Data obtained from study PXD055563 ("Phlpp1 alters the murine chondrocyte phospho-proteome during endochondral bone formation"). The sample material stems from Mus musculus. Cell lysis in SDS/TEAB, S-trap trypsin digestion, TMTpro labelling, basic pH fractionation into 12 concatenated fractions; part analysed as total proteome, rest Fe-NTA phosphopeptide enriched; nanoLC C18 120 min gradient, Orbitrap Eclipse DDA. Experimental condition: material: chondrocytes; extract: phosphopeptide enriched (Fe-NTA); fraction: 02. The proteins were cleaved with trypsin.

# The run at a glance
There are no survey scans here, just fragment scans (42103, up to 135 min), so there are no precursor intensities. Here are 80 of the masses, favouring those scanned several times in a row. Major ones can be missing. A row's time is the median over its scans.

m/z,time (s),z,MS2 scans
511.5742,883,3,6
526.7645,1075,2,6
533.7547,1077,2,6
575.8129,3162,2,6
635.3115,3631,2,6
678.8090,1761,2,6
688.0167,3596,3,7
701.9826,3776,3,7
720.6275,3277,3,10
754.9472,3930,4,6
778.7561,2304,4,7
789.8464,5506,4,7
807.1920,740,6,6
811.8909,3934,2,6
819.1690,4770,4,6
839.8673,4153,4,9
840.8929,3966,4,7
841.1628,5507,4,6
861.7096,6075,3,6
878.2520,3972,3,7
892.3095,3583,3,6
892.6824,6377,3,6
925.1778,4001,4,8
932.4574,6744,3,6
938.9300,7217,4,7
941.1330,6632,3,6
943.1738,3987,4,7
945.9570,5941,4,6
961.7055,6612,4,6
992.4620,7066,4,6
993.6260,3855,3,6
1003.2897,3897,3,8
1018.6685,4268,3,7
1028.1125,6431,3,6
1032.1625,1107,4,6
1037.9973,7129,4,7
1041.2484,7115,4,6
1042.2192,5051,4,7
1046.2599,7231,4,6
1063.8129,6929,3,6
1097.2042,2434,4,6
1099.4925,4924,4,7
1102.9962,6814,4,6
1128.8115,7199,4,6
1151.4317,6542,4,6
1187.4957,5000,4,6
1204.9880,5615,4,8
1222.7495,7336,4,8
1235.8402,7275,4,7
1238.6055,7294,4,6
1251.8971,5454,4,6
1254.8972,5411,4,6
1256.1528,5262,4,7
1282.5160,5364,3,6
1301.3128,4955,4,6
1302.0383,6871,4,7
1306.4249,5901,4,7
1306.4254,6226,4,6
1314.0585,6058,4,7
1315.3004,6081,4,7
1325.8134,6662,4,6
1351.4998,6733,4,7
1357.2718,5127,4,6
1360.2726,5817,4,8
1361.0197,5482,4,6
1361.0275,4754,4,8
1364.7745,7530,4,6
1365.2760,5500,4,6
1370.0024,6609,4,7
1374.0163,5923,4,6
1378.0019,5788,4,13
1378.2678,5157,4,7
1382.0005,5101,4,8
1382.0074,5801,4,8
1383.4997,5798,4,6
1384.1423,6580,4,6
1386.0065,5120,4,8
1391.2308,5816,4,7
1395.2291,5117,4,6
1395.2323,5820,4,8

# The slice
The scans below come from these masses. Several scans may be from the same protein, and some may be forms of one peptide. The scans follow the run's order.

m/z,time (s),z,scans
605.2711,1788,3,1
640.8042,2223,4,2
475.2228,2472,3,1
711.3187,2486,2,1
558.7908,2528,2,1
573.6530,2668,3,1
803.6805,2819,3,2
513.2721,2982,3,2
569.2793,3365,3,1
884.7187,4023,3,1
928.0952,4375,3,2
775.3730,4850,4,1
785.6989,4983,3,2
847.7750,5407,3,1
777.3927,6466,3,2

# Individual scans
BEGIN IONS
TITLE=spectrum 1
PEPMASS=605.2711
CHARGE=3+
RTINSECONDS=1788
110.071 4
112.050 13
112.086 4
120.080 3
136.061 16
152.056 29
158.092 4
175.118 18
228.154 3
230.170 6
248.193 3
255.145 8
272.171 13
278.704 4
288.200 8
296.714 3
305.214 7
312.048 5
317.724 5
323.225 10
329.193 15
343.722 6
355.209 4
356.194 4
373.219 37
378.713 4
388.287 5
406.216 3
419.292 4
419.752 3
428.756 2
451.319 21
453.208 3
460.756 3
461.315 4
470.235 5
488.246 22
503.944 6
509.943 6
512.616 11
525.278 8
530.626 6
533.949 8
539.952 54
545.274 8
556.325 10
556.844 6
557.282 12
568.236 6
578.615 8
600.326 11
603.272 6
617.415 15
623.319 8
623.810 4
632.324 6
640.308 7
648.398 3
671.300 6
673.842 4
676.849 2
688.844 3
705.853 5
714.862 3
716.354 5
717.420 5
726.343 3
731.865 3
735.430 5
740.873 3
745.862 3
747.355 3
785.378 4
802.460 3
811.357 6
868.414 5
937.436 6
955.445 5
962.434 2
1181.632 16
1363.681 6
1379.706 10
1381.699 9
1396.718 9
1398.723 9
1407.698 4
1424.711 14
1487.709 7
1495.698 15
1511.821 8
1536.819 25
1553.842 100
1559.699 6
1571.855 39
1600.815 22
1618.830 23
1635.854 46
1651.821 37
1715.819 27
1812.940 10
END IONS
Ranking:
1. (+304.21)-RRS(+79.97)M(+15.99)S(+79.97)IDDTPR [confident]
Explained peaks: y1 +R = 175.118 | y2 +P = 272.171 | y3 +T = 373.219 | y4 +D = 488.246 | y5 +D = 603.272 | y6 +I = 716.354 | b1 +(+304.21)-R = 461.315 | b2 +R = 617.415 | y1-NH3 = 158.092 | y2-NH3 = 255.145 | y3-H2O = 355.209 | y3-NH3 = 356.194 | y4-H2O = 470.235 | y7-H3PO4 = 785.378 | b3-H3PO4^2 = 343.722 | b6-H3PO4^2 = 557.282 | imm(R-NH3) = 112.086 | whole tag = 305.214

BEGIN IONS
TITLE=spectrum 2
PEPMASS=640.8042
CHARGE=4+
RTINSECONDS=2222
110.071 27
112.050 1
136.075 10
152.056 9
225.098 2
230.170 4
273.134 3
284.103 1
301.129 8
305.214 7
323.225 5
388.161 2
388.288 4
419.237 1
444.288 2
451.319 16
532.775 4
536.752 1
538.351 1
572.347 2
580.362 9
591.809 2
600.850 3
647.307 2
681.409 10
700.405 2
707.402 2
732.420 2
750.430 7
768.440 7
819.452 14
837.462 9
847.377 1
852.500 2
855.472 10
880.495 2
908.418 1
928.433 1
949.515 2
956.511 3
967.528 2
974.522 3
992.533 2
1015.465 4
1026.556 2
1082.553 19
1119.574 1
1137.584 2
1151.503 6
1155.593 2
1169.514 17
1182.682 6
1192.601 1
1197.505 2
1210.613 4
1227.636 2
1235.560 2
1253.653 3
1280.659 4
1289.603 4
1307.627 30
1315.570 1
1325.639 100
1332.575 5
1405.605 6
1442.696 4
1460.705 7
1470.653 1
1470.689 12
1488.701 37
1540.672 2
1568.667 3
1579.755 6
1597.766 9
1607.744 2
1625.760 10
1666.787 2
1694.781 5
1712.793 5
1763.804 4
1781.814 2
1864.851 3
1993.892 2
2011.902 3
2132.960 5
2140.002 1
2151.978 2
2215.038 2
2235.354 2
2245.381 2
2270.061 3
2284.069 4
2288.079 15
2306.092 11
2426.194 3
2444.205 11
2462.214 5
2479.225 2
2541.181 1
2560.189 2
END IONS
Ranking:
1. (+304.21)-RQQYSDQDYHS(+79.97)STEK(+304.21) [likely]
2. (+304.21)-RQQYSDQDYHSS(+79.97)TEK(+304.21) [unlikely]
3. (+304.21)-RQQYS(+79.97)DQDYHSSTEK(+304.21) [unlikely]
Too few site-determining ions to place the modification firmly.
Explained peaks (first sequence): y1 +K(+304.21) = 451.319 | y2 +E = 580.362 | y3 +T = 681.409 | y4 +S = 768.440 | y6^2 +HS(+79.97) = 536.752 | y7 +Y = 1235.560 | b4 = 880.495 | b5 +S = 967.528 | b6 +D = 1082.553 | b7 +Q = 1210.613 | b8 +D = 1325.639 | b9 +Y = 1488.701 | b10 +H = 1625.760 | y4-H2O = 750.430 | y5-H3PO4 = 837.462 | y5-H3PO4^2 = 419.237 | y6-H3PO4 = 974.522 | y7-H3PO4 = 1137.584 | y8-H2O = 1332.575 | b2-NH3 = 572.347 | b3-NH3 = 700.405 | b5-H2O = 949.515 | b6-H2O^2 = 532.775 | b7-H2O = 1192.601 | b8-H2O = 1307.627 | b9-H2O = 1470.689 | b10-H2O = 1607.744 | b11-H3PO4 = 1694.781 | b12-H3PO4 = 1781.814 | b14-H3PO4 = 2011.902 | a4 = 852.500 | a9 = 1460.705 | a10 = 1597.766 | p = 2560.189 | internal-YH-CO = 273.134 | internal-YH = 301.129 | imm(H) = 110.071 | imm(Y) = 136.075 | whole tag = 305.214

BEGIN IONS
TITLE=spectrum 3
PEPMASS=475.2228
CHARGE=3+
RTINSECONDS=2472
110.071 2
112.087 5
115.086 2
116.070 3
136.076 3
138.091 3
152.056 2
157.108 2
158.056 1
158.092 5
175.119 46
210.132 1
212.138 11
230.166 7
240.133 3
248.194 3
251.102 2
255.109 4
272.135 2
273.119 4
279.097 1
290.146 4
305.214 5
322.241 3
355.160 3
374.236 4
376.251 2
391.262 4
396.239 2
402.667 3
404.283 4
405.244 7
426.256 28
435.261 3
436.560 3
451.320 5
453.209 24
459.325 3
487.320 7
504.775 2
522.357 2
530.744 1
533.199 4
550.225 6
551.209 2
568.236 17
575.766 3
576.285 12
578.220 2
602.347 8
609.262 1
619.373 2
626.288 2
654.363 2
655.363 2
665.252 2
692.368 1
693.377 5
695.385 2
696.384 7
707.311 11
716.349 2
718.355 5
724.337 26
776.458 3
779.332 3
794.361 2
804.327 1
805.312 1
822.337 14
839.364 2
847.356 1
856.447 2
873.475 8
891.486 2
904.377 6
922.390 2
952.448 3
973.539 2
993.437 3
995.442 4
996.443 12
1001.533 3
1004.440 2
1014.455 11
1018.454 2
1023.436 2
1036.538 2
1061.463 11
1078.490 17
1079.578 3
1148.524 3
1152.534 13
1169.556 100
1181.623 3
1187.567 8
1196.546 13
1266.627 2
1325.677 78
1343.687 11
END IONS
Ranking:
1. (+304.21)-S(+79.97)IDRDYDR [confident]
Explained peaks: y1 +R = 175.119 | y2 +D = 290.146 | y3 +Y = 453.209 | y4 +D = 568.236 | y5 +R = 724.337 | y6 +D = 839.364 | y7 +I = 952.448 | y1-H2O = 157.108 | y1-NH3 = 158.092 | y2-H2O = 272.135 | y2-NH3 = 273.119 | y4-H2O = 550.225 | y4-NH3 = 551.209 | y5-NH3 = 707.311 | y6-NH3 = 822.337 | b2-H3PO4 = 487.320 | b3-H3PO4 = 602.347 | b5-H3PO4 = 873.475 | b6-H3PO4 = 1036.538 | b7-H3PO4^2 = 576.285 | imm(R-NH3) = 112.087 | imm(Y) = 136.076 | whole tag = 305.214

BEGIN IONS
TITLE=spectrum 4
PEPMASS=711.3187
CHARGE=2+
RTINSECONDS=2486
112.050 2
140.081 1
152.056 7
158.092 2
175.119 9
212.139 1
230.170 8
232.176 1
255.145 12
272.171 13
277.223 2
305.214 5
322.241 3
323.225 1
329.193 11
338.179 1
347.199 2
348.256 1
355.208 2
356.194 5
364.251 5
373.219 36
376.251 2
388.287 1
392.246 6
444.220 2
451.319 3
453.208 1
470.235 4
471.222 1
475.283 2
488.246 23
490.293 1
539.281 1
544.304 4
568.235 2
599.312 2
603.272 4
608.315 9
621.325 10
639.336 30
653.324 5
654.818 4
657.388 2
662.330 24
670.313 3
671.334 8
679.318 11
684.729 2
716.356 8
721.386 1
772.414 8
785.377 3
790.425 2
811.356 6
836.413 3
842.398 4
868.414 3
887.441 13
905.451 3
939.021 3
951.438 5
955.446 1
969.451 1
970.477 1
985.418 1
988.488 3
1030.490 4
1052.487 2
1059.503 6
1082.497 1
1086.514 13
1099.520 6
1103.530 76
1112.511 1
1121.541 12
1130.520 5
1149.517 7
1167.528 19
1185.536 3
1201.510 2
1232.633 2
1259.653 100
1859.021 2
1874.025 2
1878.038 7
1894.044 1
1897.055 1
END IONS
Relative to scan 1, this peptide measures about 392.17 Da lighter. Shared peaks include scan 1's y1, y2, y3, y4, y5 and y6.
Ranking:
1. (+304.21)-SM(+15.99)S(+79.97)IDDTPR [confident]
Explained peaks: y1 +R = 175.119 | y2 +P = 272.171 | y3 +T = 373.219 | y4 +D = 488.246 | y5 +D = 603.272 | y6 +I = 716.356 | b1 +(+304.21)-S = 392.246 | b2 +M(+15.99) = 539.281 | y1-NH3 = 158.092 | y2-NH3 = 255.145 | y3-H2O = 355.208 | y3-NH3 = 356.194 | y4-H2O = 470.235 | y4-NH3 = 471.222 | y7-H3PO4 = 785.377 | b2-CH4SO = 475.283 | b4-H3PO4 = 721.386 | b5-H3PO4 = 836.413 | b6-H3PO4 = 951.438 | b6-CH4SO = 985.418 | b7-H3PO4 = 1052.487 | a1 = 364.251 | p-H3PO4^2 = 662.330 | p-CH4SO^2 = 679.318 | whole tag = 305.214

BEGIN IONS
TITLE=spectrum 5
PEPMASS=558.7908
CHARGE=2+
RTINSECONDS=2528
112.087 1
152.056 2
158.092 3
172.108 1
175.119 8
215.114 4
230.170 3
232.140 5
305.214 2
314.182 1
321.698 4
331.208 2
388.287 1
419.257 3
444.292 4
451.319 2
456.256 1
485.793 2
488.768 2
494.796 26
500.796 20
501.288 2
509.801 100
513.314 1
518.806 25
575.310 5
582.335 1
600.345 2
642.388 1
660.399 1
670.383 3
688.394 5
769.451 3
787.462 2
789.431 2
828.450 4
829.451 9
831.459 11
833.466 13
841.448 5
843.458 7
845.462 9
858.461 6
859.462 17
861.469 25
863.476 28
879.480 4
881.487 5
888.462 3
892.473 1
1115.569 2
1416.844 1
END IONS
Ranking:
1. (+304.21)-NSS(+79.97)LVGR [probable]
2. (+304.21)-NS(+79.97)SLVGR [unlikely]
Too few site-determining ions to place the modification firmly.
Explained peaks (first sequence): y1 +R = 175.119 | y2 +G = 232.140 | y3 +V = 331.208 | y4 +L = 444.292 | b1 +(+304.21)-N = 419.257 | y1-NH3 = 158.092 | y2-NH3 = 215.114 | y3-NH3 = 314.182 | y5-H3PO4 = 513.314 | y6-H3PO4 = 600.345 | b3-H3PO4 = 575.310 | b4-H3PO4 = 688.394 | b5-H3PO4 = 787.462 | p-H3PO4^2 = 509.801 | imm(R-NH3) = 112.087 | whole tag = 305.214

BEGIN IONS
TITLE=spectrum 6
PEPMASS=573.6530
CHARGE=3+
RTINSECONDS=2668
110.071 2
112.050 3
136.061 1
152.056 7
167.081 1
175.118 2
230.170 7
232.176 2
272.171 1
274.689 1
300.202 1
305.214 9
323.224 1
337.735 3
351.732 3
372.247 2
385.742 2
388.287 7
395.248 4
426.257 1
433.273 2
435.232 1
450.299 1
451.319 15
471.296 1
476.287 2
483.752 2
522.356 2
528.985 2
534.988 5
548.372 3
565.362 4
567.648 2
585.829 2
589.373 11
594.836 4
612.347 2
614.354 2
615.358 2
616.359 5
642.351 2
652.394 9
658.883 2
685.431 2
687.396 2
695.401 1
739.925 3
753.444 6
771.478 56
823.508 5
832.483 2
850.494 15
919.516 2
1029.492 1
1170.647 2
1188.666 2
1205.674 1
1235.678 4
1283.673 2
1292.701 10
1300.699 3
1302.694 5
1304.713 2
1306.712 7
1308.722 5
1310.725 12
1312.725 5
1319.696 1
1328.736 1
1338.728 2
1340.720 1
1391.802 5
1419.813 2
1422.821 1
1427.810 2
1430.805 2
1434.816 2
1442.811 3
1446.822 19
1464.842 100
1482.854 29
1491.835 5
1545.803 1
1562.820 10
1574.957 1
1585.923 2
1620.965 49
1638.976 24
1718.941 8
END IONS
Ranking:
1. (+304.21)-QRLS(+79.97)PTSNK(+304.21) [confident]
Explained peaks: y1 +K(+304.21) = 451.319 | y2 +N = 565.362 | y3 +S = 652.394 | y4 +T = 753.444 | y5 +P = 850.494 | b1 +(+304.21)-Q = 433.273 | b2 +R = 589.373 | b3^2 +L = 351.732 | b4^2 +S(+79.97) = 435.232 | y5-H2O = 832.483 | y6-H3PO4 = 919.516 | b3-NH3 = 685.431 | b4-H3PO4 = 771.478 | b8-H3PO4 = 1170.647 | b8-H3PO4^2 = 585.829 | p-H2O^3 = 567.648 | p = 1718.941 | whole tag = 305.214

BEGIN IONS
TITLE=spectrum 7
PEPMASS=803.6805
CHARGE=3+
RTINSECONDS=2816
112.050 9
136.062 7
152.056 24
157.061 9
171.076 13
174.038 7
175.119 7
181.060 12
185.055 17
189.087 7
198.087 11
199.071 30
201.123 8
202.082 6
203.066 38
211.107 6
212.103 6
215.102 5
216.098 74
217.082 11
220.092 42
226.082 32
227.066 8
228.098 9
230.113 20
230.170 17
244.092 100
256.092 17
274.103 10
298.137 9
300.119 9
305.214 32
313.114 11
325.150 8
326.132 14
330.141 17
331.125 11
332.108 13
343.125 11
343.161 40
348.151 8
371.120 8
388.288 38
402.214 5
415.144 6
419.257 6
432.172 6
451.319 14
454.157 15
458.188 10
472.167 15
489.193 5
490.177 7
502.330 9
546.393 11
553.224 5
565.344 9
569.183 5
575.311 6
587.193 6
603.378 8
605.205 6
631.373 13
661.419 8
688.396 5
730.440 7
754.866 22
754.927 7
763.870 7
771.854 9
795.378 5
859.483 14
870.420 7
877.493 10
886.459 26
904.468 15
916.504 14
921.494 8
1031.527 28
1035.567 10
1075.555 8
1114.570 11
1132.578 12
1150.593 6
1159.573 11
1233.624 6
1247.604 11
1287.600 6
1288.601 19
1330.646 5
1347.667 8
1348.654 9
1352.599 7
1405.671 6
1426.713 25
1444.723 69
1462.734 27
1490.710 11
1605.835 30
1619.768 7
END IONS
Ranking: unknown

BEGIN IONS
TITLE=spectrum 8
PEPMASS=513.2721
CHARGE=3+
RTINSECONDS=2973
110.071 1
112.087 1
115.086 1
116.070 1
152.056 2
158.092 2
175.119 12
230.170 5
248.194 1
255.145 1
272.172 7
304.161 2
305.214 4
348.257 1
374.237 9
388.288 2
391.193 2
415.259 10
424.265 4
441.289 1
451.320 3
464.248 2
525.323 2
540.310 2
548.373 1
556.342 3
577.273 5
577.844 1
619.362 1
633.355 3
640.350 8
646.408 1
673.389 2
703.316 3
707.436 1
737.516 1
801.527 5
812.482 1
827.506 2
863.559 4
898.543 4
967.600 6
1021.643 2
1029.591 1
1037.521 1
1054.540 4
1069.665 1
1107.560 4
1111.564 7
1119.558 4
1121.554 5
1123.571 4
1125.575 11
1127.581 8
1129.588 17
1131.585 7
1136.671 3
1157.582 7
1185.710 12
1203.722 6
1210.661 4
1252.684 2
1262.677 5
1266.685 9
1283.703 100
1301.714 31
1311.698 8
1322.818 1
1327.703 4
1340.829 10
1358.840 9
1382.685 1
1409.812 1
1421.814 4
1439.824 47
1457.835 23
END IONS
Ranking:
1. (+304.21)-K(+304.21)GS(+79.97)WSER [probable]
Explained peaks: y1 +R = 175.119 | y2 +E = 304.161 | y3 +S = 391.193 | y4 +W = 577.273 | b1 +(+304.21)-K(+304.21) = 737.516 | y1-NH3 = 158.092 | y6-H3PO4 = 703.316 | b3-H3PO4 = 863.559 | b4-H3PO4^2 = 525.323 | b5-H3PO4 = 1136.671 | b6-H3PO4^2 = 633.355 | imm(R-NH3) = 112.087 | whole tag = 305.214

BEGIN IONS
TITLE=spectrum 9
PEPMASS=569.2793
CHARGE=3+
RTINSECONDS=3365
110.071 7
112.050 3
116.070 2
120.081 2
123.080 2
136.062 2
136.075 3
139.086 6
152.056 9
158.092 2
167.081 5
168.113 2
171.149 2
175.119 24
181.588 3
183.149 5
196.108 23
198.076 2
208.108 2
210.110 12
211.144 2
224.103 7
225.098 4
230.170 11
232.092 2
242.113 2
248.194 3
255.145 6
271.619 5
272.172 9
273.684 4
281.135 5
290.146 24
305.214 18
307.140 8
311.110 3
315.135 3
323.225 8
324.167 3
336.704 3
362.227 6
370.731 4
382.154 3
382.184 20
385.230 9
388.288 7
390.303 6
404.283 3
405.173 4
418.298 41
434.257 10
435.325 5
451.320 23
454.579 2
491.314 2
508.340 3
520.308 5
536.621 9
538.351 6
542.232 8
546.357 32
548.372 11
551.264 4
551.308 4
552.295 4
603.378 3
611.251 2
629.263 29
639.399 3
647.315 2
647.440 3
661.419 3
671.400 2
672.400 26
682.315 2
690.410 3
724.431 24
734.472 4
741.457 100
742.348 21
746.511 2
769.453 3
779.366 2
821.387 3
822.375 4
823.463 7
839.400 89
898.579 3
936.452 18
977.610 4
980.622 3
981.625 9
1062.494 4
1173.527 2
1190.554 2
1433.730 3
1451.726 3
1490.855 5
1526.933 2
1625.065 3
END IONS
Ranking:
1. (+304.21)-LQGS(+79.97)PPLSHDDR [confident]
Explained peaks: y1 +R = 175.119 | y2 +D = 290.146 | y3 +D = 405.173 | y4 +H = 542.232 | y4^2 = 271.619 | y5 +S = 629.263 | y5^2 = 315.135 | y6 +L = 742.348 | y7 +P = 839.400 | y8 +P = 936.452 | b1 +(+304.21)-L = 418.298 | b2 +Q = 546.357 | b3 +G = 603.378 | y1-NH3 = 158.092 | y5-H2O = 611.251 | y7-H2O = 821.387 | y7-NH3 = 822.375 | y10-H3PO4 = 1062.494 | y11-H3PO4 = 1190.554 | b4-H3PO4 = 672.400 | b5-H3PO4 = 769.453 | b11-H3PO4 = 1433.730 | a1 = 390.303 | p-H3PO4^3 = 536.621 | internal-PL-CO = 183.149 | internal-PL = 211.144 | internal-SH = 225.098 | internal-PPLSHD = 647.315 | imm(H) = 110.071 | whole tag = 305.214

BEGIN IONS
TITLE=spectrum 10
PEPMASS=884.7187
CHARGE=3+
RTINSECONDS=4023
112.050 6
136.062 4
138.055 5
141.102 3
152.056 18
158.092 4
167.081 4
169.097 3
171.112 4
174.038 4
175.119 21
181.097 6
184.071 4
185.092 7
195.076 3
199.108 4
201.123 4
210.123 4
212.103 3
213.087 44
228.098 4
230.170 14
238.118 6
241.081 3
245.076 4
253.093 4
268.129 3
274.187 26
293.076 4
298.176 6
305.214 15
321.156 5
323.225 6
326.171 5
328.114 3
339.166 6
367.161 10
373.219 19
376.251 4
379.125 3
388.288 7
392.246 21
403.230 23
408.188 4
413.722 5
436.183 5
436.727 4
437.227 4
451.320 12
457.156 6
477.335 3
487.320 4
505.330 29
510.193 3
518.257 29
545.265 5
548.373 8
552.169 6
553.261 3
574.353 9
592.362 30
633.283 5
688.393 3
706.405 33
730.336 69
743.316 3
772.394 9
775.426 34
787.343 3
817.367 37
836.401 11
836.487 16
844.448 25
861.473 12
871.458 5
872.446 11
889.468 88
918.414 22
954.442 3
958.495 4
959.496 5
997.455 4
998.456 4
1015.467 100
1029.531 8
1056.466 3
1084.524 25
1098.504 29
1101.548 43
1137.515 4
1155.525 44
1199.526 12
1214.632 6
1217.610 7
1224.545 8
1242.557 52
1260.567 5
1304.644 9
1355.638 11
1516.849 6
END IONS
Ranking:
1. (+304.21)-SLSNS(+79.97)NPDISGT(+79.97)PTSPDDEVR [confident]
Explained peaks: y1 +R = 175.119 | y2 +V = 274.187 | y3 +E = 403.230 | y4 +D = 518.257 | y5 +D = 633.283 | y6 +P = 730.336 | y7 +S = 817.367 | y8 +T = 918.414 | y9 +P = 1015.467 | b1 +(+304.21)-S = 392.246 | b2 +L = 505.330 | b3 +S = 592.362 | b4 +N = 706.405 | b8 = 1199.526 | y1-NH3 = 158.092 | y9-H2O = 997.455 | y10-H3PO4 = 1098.504 | y11-H3PO4 = 1155.525 | y12-H3PO4 = 1242.557 | y13-H3PO4 = 1355.638 | b2-H2O = 487.320 | b3-H2O = 574.353 | b4-H2O = 688.393 | b5-H3PO4 = 775.426 | b6-H3PO4 = 889.468 | b8-H3PO4 = 1101.548 | b9-H3PO4 = 1214.632 | a2 = 477.335 | internal-SP-H2O = 167.081 | internal-PT-CO = 171.112 | internal-PT-H2O = 181.097 | internal-SP = 185.092 | internal-PT = 199.108 | internal-LS = 201.123 | internal-NP = 212.103 | internal-PD = 213.087 | internal-DE = 245.076 | internal-PDI = 326.171 | internal-PDD = 328.114 | internal-PDDE = 457.156 | whole tag = 305.214 | y9-H2O+i = 998.456

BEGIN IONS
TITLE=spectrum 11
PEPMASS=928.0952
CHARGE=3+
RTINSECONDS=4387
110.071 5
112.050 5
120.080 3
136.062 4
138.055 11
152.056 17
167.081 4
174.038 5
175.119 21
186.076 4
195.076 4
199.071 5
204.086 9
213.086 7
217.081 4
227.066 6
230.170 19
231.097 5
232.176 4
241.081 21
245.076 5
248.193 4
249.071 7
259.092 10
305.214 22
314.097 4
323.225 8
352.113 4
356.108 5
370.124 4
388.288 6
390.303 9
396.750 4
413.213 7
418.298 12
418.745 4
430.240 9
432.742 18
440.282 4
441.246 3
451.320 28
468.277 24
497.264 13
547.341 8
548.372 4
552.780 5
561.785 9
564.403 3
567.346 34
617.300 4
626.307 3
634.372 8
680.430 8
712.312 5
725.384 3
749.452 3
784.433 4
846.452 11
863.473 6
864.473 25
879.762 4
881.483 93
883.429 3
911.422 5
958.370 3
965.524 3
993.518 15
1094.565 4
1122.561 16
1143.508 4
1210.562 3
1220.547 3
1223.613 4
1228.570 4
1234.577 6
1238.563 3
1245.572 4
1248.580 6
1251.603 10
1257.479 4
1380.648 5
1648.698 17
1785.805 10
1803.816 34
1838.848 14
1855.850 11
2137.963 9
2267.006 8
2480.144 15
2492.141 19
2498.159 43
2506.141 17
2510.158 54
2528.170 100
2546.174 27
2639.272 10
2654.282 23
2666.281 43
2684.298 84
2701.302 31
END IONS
Ranking: unidentified

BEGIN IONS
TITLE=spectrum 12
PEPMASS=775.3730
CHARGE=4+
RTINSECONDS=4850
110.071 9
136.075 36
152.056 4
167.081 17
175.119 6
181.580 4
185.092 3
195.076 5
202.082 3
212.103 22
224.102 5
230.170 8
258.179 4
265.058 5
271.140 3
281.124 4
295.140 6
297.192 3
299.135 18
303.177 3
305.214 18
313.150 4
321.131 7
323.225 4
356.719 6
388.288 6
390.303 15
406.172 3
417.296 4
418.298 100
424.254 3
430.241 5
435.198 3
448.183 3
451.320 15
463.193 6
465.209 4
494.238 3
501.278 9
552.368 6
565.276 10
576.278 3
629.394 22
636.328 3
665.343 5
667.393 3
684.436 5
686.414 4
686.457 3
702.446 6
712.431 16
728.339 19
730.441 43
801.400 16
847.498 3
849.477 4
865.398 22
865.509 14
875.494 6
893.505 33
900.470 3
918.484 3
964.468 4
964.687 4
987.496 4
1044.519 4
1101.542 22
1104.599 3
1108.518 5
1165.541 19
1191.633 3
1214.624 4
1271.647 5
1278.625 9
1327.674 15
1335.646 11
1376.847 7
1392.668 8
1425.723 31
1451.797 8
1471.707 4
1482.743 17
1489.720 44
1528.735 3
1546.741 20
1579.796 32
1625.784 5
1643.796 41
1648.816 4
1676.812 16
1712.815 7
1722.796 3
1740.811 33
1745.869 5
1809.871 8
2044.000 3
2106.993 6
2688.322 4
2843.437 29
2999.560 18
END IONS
Ranking:
1. (+304.21)-LPNTYPNSPS(+79.97)PGPGGLGGSVHYATM(+15.99)AR [confident]
Explained peaks: y1 +R = 175.119 | y4 +TM(+15.99)A = 494.238 | y5 +A = 565.276 | y6 +Y = 728.339 | y7 +H = 865.398 | y8 +V = 964.468 | y10 +GS = 1108.518 | y11 +G = 1165.541 | y12 +L = 1278.625 | y13 +G = 1335.646 | y14 +G = 1392.668 | y15 +P = 1489.720 | y16 +G = 1546.741 | y17 +P = 1643.796 | b1 +(+304.21)-L = 418.298 | b3 +PN = 629.394 | b4 +T = 730.441 | b5 +Y = 893.505 | b7 +PN = 1104.599 | b8 +S = 1191.633 | y4-CH4SO = 430.241 | y5-CH4SO = 501.278 | y7-CH4SO = 801.400 | y8-CH4SO = 900.470 | y9-CH4SO = 987.496 | y10-CH4SO = 1044.519 | y11-CH4SO = 1101.542 | y12-CH4SO = 1214.624 | y15-CH4SO = 1425.723 | y15-H2O = 1471.707 | y16-CH4SO = 1482.743 | y16-H2O = 1528.735 | y17-CH4SO = 1579.796 | y17-H2O = 1625.784 | y18-H3PO4 = 1712.815 | y19-H3PO4 = 1809.871 | b4-H2O = 712.431 | b5-H2O = 875.494 | b9-NH3 = 1271.647 | a1 = 390.303 | a4 = 702.446 | a5 = 865.509 | internal-SP-H2O = 167.081 | internal-SP = 185.092 | internal-NS = 202.082 | internal-PN = 212.103 | internal-PS(+79.97) = 265.058 | internal-PNS-H2O = 281.124 | internal-PNT-H2O = 295.140 | internal-PNS = 299.135 | internal-PNT = 313.150 | imm(H) = 110.071 | imm(Y) = 136.075 | whole tag = 305.214

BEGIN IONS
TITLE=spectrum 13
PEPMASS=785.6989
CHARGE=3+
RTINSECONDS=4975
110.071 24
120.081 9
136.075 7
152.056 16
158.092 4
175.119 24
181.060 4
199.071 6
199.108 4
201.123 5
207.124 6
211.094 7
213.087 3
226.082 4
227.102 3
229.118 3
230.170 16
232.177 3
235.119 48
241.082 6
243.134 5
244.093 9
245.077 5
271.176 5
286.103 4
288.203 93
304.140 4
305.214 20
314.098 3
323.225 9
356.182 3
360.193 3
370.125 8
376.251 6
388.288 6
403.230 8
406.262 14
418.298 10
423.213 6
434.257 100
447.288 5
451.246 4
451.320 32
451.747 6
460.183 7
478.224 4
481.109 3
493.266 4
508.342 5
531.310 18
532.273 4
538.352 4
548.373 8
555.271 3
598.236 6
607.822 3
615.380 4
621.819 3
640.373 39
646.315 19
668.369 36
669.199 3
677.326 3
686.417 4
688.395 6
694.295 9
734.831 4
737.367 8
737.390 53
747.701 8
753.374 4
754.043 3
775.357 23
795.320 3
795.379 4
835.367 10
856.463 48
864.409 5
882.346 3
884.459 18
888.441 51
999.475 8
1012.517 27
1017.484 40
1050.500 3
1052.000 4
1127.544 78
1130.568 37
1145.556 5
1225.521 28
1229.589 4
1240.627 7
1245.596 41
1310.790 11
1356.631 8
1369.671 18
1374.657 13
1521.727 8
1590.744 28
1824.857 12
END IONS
Ranking:
1. (+304.21)-EPHS(+79.97)FQDLEIENEDLR [confident]
Explained peaks: y1 +R = 175.119 | y2 +L = 288.203 | y3 +D = 403.230 | y4 +E = 532.273 | y5 +N = 646.315 | y6 +E = 775.357 | y7 +I = 888.441 | y8 +E = 1017.484 | y9 +L = 1130.568 | y10 +D = 1245.596 | b1 +(+304.21)-E = 434.257 | b2 +P = 531.310 | b3 +H = 668.369 | b4 +S(+79.97) = 835.367 | b7 +FQD = 1225.521 | y1-NH3 = 158.092 | y2-NH3 = 271.176 | y8-H2O = 999.475 | y11-NH3 = 1356.631 | y13-H3PO4^2 = 795.379 | b4-H3PO4 = 737.390 | b5-H3PO4 = 884.459 | b6-H3PO4 = 1012.517 | b7-H3PO4 = 1127.544 | b8-H3PO4 = 1240.627 | b9-H3PO4 = 1369.671 | a1 = 406.262 | a3 = 640.373 | internal-DL-CO = 201.123 | internal-PH-CO = 207.124 | internal-DL = 229.118 | internal-PH = 235.119 | internal-LE = 243.134 | internal-QD = 244.093 | internal-ED = 245.077 | imm(H) = 110.071 | imm(F) = 120.081 | whole tag = 305.214

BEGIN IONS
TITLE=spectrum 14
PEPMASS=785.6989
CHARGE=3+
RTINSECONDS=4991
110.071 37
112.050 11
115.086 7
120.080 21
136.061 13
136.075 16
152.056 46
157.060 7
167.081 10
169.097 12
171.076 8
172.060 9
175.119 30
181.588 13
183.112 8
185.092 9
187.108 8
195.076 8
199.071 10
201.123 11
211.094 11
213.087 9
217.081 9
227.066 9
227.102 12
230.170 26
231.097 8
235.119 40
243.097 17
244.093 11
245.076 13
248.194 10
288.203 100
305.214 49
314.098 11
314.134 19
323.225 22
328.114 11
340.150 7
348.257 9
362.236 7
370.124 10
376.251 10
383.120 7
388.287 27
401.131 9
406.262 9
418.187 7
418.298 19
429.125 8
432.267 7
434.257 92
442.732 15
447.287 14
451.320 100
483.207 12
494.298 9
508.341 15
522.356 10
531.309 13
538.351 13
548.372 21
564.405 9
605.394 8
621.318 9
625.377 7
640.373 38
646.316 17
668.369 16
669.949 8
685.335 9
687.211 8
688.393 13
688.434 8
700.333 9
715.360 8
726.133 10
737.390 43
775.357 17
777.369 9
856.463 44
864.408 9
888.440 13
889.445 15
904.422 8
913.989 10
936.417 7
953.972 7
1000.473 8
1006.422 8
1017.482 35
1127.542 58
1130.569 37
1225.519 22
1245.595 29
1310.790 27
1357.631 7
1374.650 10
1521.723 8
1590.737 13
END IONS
The same precursor as scan 13 and at about the same time. Shared peaks include scan 13's y1, y2, y5, y6, y7, y8, y9 and y10.
Ranking:
1. (+304.21)-EPHS(+79.97)FQDLEIENEDLR [confident]
Explained peaks: y1 +R = 175.119 | y2 +L = 288.203 | y5 +NED = 646.316 | y6 +E = 775.357 | y7 +I = 888.440 | y8 +E = 1017.482 | y9 +L = 1130.569 | y10 +D = 1245.595 | b1 +(+304.21)-E = 434.257 | b2 +P = 531.309 | b3 +H = 668.369 | b4^2 +S(+79.97) = 418.187 | b7 +FQD = 1225.519 | b4-H3PO4 = 737.390 | b5-H3PO4^2 = 442.732 | b7-H3PO4 = 1127.542 | b9-H3PO4^2 = 685.335 | a1 = 406.262 | a3 = 640.373 | imm(H) = 110.071 | imm(F) = 120.080 | whole tag = 305.214 | y7+i = 889.445

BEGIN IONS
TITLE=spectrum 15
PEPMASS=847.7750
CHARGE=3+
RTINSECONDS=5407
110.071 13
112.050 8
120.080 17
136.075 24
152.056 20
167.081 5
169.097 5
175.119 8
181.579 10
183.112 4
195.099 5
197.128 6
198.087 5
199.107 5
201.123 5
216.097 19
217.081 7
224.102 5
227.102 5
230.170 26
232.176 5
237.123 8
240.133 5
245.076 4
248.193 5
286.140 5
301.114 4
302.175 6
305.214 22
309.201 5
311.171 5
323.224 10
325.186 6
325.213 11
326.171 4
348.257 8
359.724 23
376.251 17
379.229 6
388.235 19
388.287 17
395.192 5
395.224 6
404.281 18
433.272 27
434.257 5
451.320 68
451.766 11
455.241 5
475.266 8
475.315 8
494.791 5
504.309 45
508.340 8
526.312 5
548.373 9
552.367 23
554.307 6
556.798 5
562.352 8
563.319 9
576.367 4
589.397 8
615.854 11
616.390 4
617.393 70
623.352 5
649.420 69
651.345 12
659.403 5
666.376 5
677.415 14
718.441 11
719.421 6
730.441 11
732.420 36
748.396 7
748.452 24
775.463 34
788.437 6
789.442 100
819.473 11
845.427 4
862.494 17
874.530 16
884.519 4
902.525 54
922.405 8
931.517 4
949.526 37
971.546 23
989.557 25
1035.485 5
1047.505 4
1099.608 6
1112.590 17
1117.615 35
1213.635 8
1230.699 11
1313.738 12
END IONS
Ranking:
1. (+304.21)-QALN(+0.98)GLSQLTYS(+79.97)SGSPTK(+304.21) [probable]
Explained peaks: y1 +K(+304.21) = 451.320 | y2 +T = 552.367 | y3 +P = 649.420 | y3^2 = 325.213 | y7 = 1047.505 | b1 +(+304.21)-Q = 433.272 | b2 +A = 504.309 | b3 +L = 617.393 | b4 +N(+0.98) = 732.420 | b5 +G = 789.442 | b6 +L = 902.525 | b7 +S = 989.557 | b8 +Q = 1117.615 | b9 +L = 1230.699 | y4-H2O = 718.441 | y4-NH3 = 719.421 | y4-H2O^2 = 359.724 | y5-H2O = 775.463 | y5-H2O^2 = 388.235 | y6-H2O = 862.494 | y7-H3PO4 = 949.526 | y7-H3PO4^2 = 475.266 | y8-H3PO4 = 1112.590 | y8-H3PO4^2 = 556.798 | y9-H3PO4 = 1213.635 | b6-H2O = 884.519 | b7-H2O = 971.546 | b8-H2O = 1099.608 | b10-H2O = 1313.738 | a3 = 589.397 | a6 = 874.530 | internal-LS-H2O = 183.112 | internal-SQ-H2O = 198.087 | internal-PT = 199.107 | internal-LS = 201.123 | internal-SQ = 216.097 | internal-LN(+0.98)G = 286.140 | imm(Y) = 136.075 | whole tag = 305.214

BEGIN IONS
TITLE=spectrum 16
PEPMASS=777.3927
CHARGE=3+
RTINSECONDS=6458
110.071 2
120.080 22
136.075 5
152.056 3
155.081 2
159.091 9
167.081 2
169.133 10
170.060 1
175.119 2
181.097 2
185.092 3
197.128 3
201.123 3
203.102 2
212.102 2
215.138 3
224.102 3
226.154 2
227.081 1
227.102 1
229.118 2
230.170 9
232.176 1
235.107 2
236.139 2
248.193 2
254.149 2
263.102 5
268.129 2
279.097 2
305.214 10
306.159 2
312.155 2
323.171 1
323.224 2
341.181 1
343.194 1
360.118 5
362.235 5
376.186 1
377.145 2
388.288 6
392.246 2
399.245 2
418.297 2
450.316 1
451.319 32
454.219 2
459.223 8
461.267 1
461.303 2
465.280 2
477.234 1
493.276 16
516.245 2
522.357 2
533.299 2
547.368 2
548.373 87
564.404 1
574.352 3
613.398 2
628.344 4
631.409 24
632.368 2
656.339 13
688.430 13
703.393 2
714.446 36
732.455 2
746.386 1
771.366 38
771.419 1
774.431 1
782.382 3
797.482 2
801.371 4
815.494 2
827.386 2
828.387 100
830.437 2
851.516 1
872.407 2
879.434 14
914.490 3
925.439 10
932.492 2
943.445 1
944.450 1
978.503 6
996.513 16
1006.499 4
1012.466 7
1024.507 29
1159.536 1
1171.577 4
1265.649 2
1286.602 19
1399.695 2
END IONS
Ranking:
1. (+304.21)-GMYDGPVFDLTTT(+79.97)PK(+304.21) [probable]
Explained peaks: y1 +K(+304.21) = 451.319 | y2 +P = 548.373 | y4 +TT(+79.97) = 830.437 | b1 +(+304.21)-G = 362.235 | b2 +M = 493.276 | b3 +Y = 656.339 | b4 +D = 771.366 | b5 +G = 828.387 | b6 +P = 925.439 | b7 +V = 1024.507 | b8 +F = 1171.577 | b9 +D = 1286.602 | b10 +L = 1399.695 | y3-H3PO4 = 631.409 | y4-H3PO4 = 732.455 | b7-H2O = 1006.499 | a2 = 465.280 | a3 = 628.344 | a7 = 996.513 | internal-GP = 155.081 | internal-PV-CO = 169.133 | internal-TT-H2O = 185.092 | internal-PV = 197.128 | internal-DL-CO = 201.123 | internal-TT = 203.102 | internal-LT = 215.138 | internal-DL = 229.118 | internal-FD-CO = 235.107 | internal-GPV = 254.149 | internal-FD = 263.102 | internal-YD = 279.097 | internal-FDL = 376.186 | internal-PVFD = 459.223 | internal-FDLT = 477.234 | imm(F) = 120.080 | imm(Y) = 136.075 | whole tag = 305.214

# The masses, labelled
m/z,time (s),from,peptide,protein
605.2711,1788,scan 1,(+304.21)-RRS(+79.97)M(+15.99)S(+79.97)IDDTPR,Dock7
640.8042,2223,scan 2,(+304.21)-RQQYSDQDYHS(+79.97)STEK(+304.21) (site uncertain),Tjp2
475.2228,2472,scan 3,(+304.21)-S(+79.97)IDRDYDR,Tjp2
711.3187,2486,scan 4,(+304.21)-SM(+15.99)S(+79.97)IDDTPR,Dock7
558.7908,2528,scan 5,(+304.21)-NSS(+79.97)LVGR (site uncertain),Dock7
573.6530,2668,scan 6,(+304.21)-QRLS(+79.97)PTSNK(+304.21),Tjp2
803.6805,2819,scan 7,unknown,-
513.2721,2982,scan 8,(+304.21)-K(+304.21)GS(+79.97)WSER,Dock7
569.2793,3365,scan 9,(+304.21)-LQGS(+79.97)PPLSHDDR,Tjp2
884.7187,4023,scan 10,(+304.21)-SLSNS(+79.97)NPDISGT(+79.97)PTSPDDEVR,Dock7
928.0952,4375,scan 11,unknown,-
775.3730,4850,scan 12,(+304.21)-LPNTYPNSPS(+79.97)PGPGGLGGSVHYATM(+15.99)AR,Dock7
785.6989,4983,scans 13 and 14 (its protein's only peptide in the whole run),(+304.21)-EPHS(+79.97)FQDLEIENEDLR,Uaca (rests on one peptide)
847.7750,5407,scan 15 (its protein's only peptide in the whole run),(+304.21)-QALN(+0.98)GLSQLTYS(+79.97)SGSPTK(+304.21),Uaca (rests on one peptide)
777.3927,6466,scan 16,(+304.21)-GMYDGPVFDLTTT(+79.97)PK(+304.21),Dpysl3

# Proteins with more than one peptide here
- Scans 1, 4, 5, 8, 10 and 12: 6 peptides of Dedicator of cytokinesis protein 7 (Dock7, Q8R1A4). These scans cover residues 178-188, 430-436, 438-444, 855-881 and 896-916 of its 2130 residues.
- Scans 2, 3, 6 and 9: 4 peptides of Tight junction protein 2 (Tjp2, Q9Z0U1). These scans cover residues 104-115, 213-220, 400-414 and 808-816 of its 1167 residues.
- Scans 13, 14 and 15: 2 peptides of Uveal autoantigen with coiled-coil domains and ankyrin repeats (Uaca, Q8CGB3). These scans cover residues 297-312 and 1328-1345 of its 1411 residues.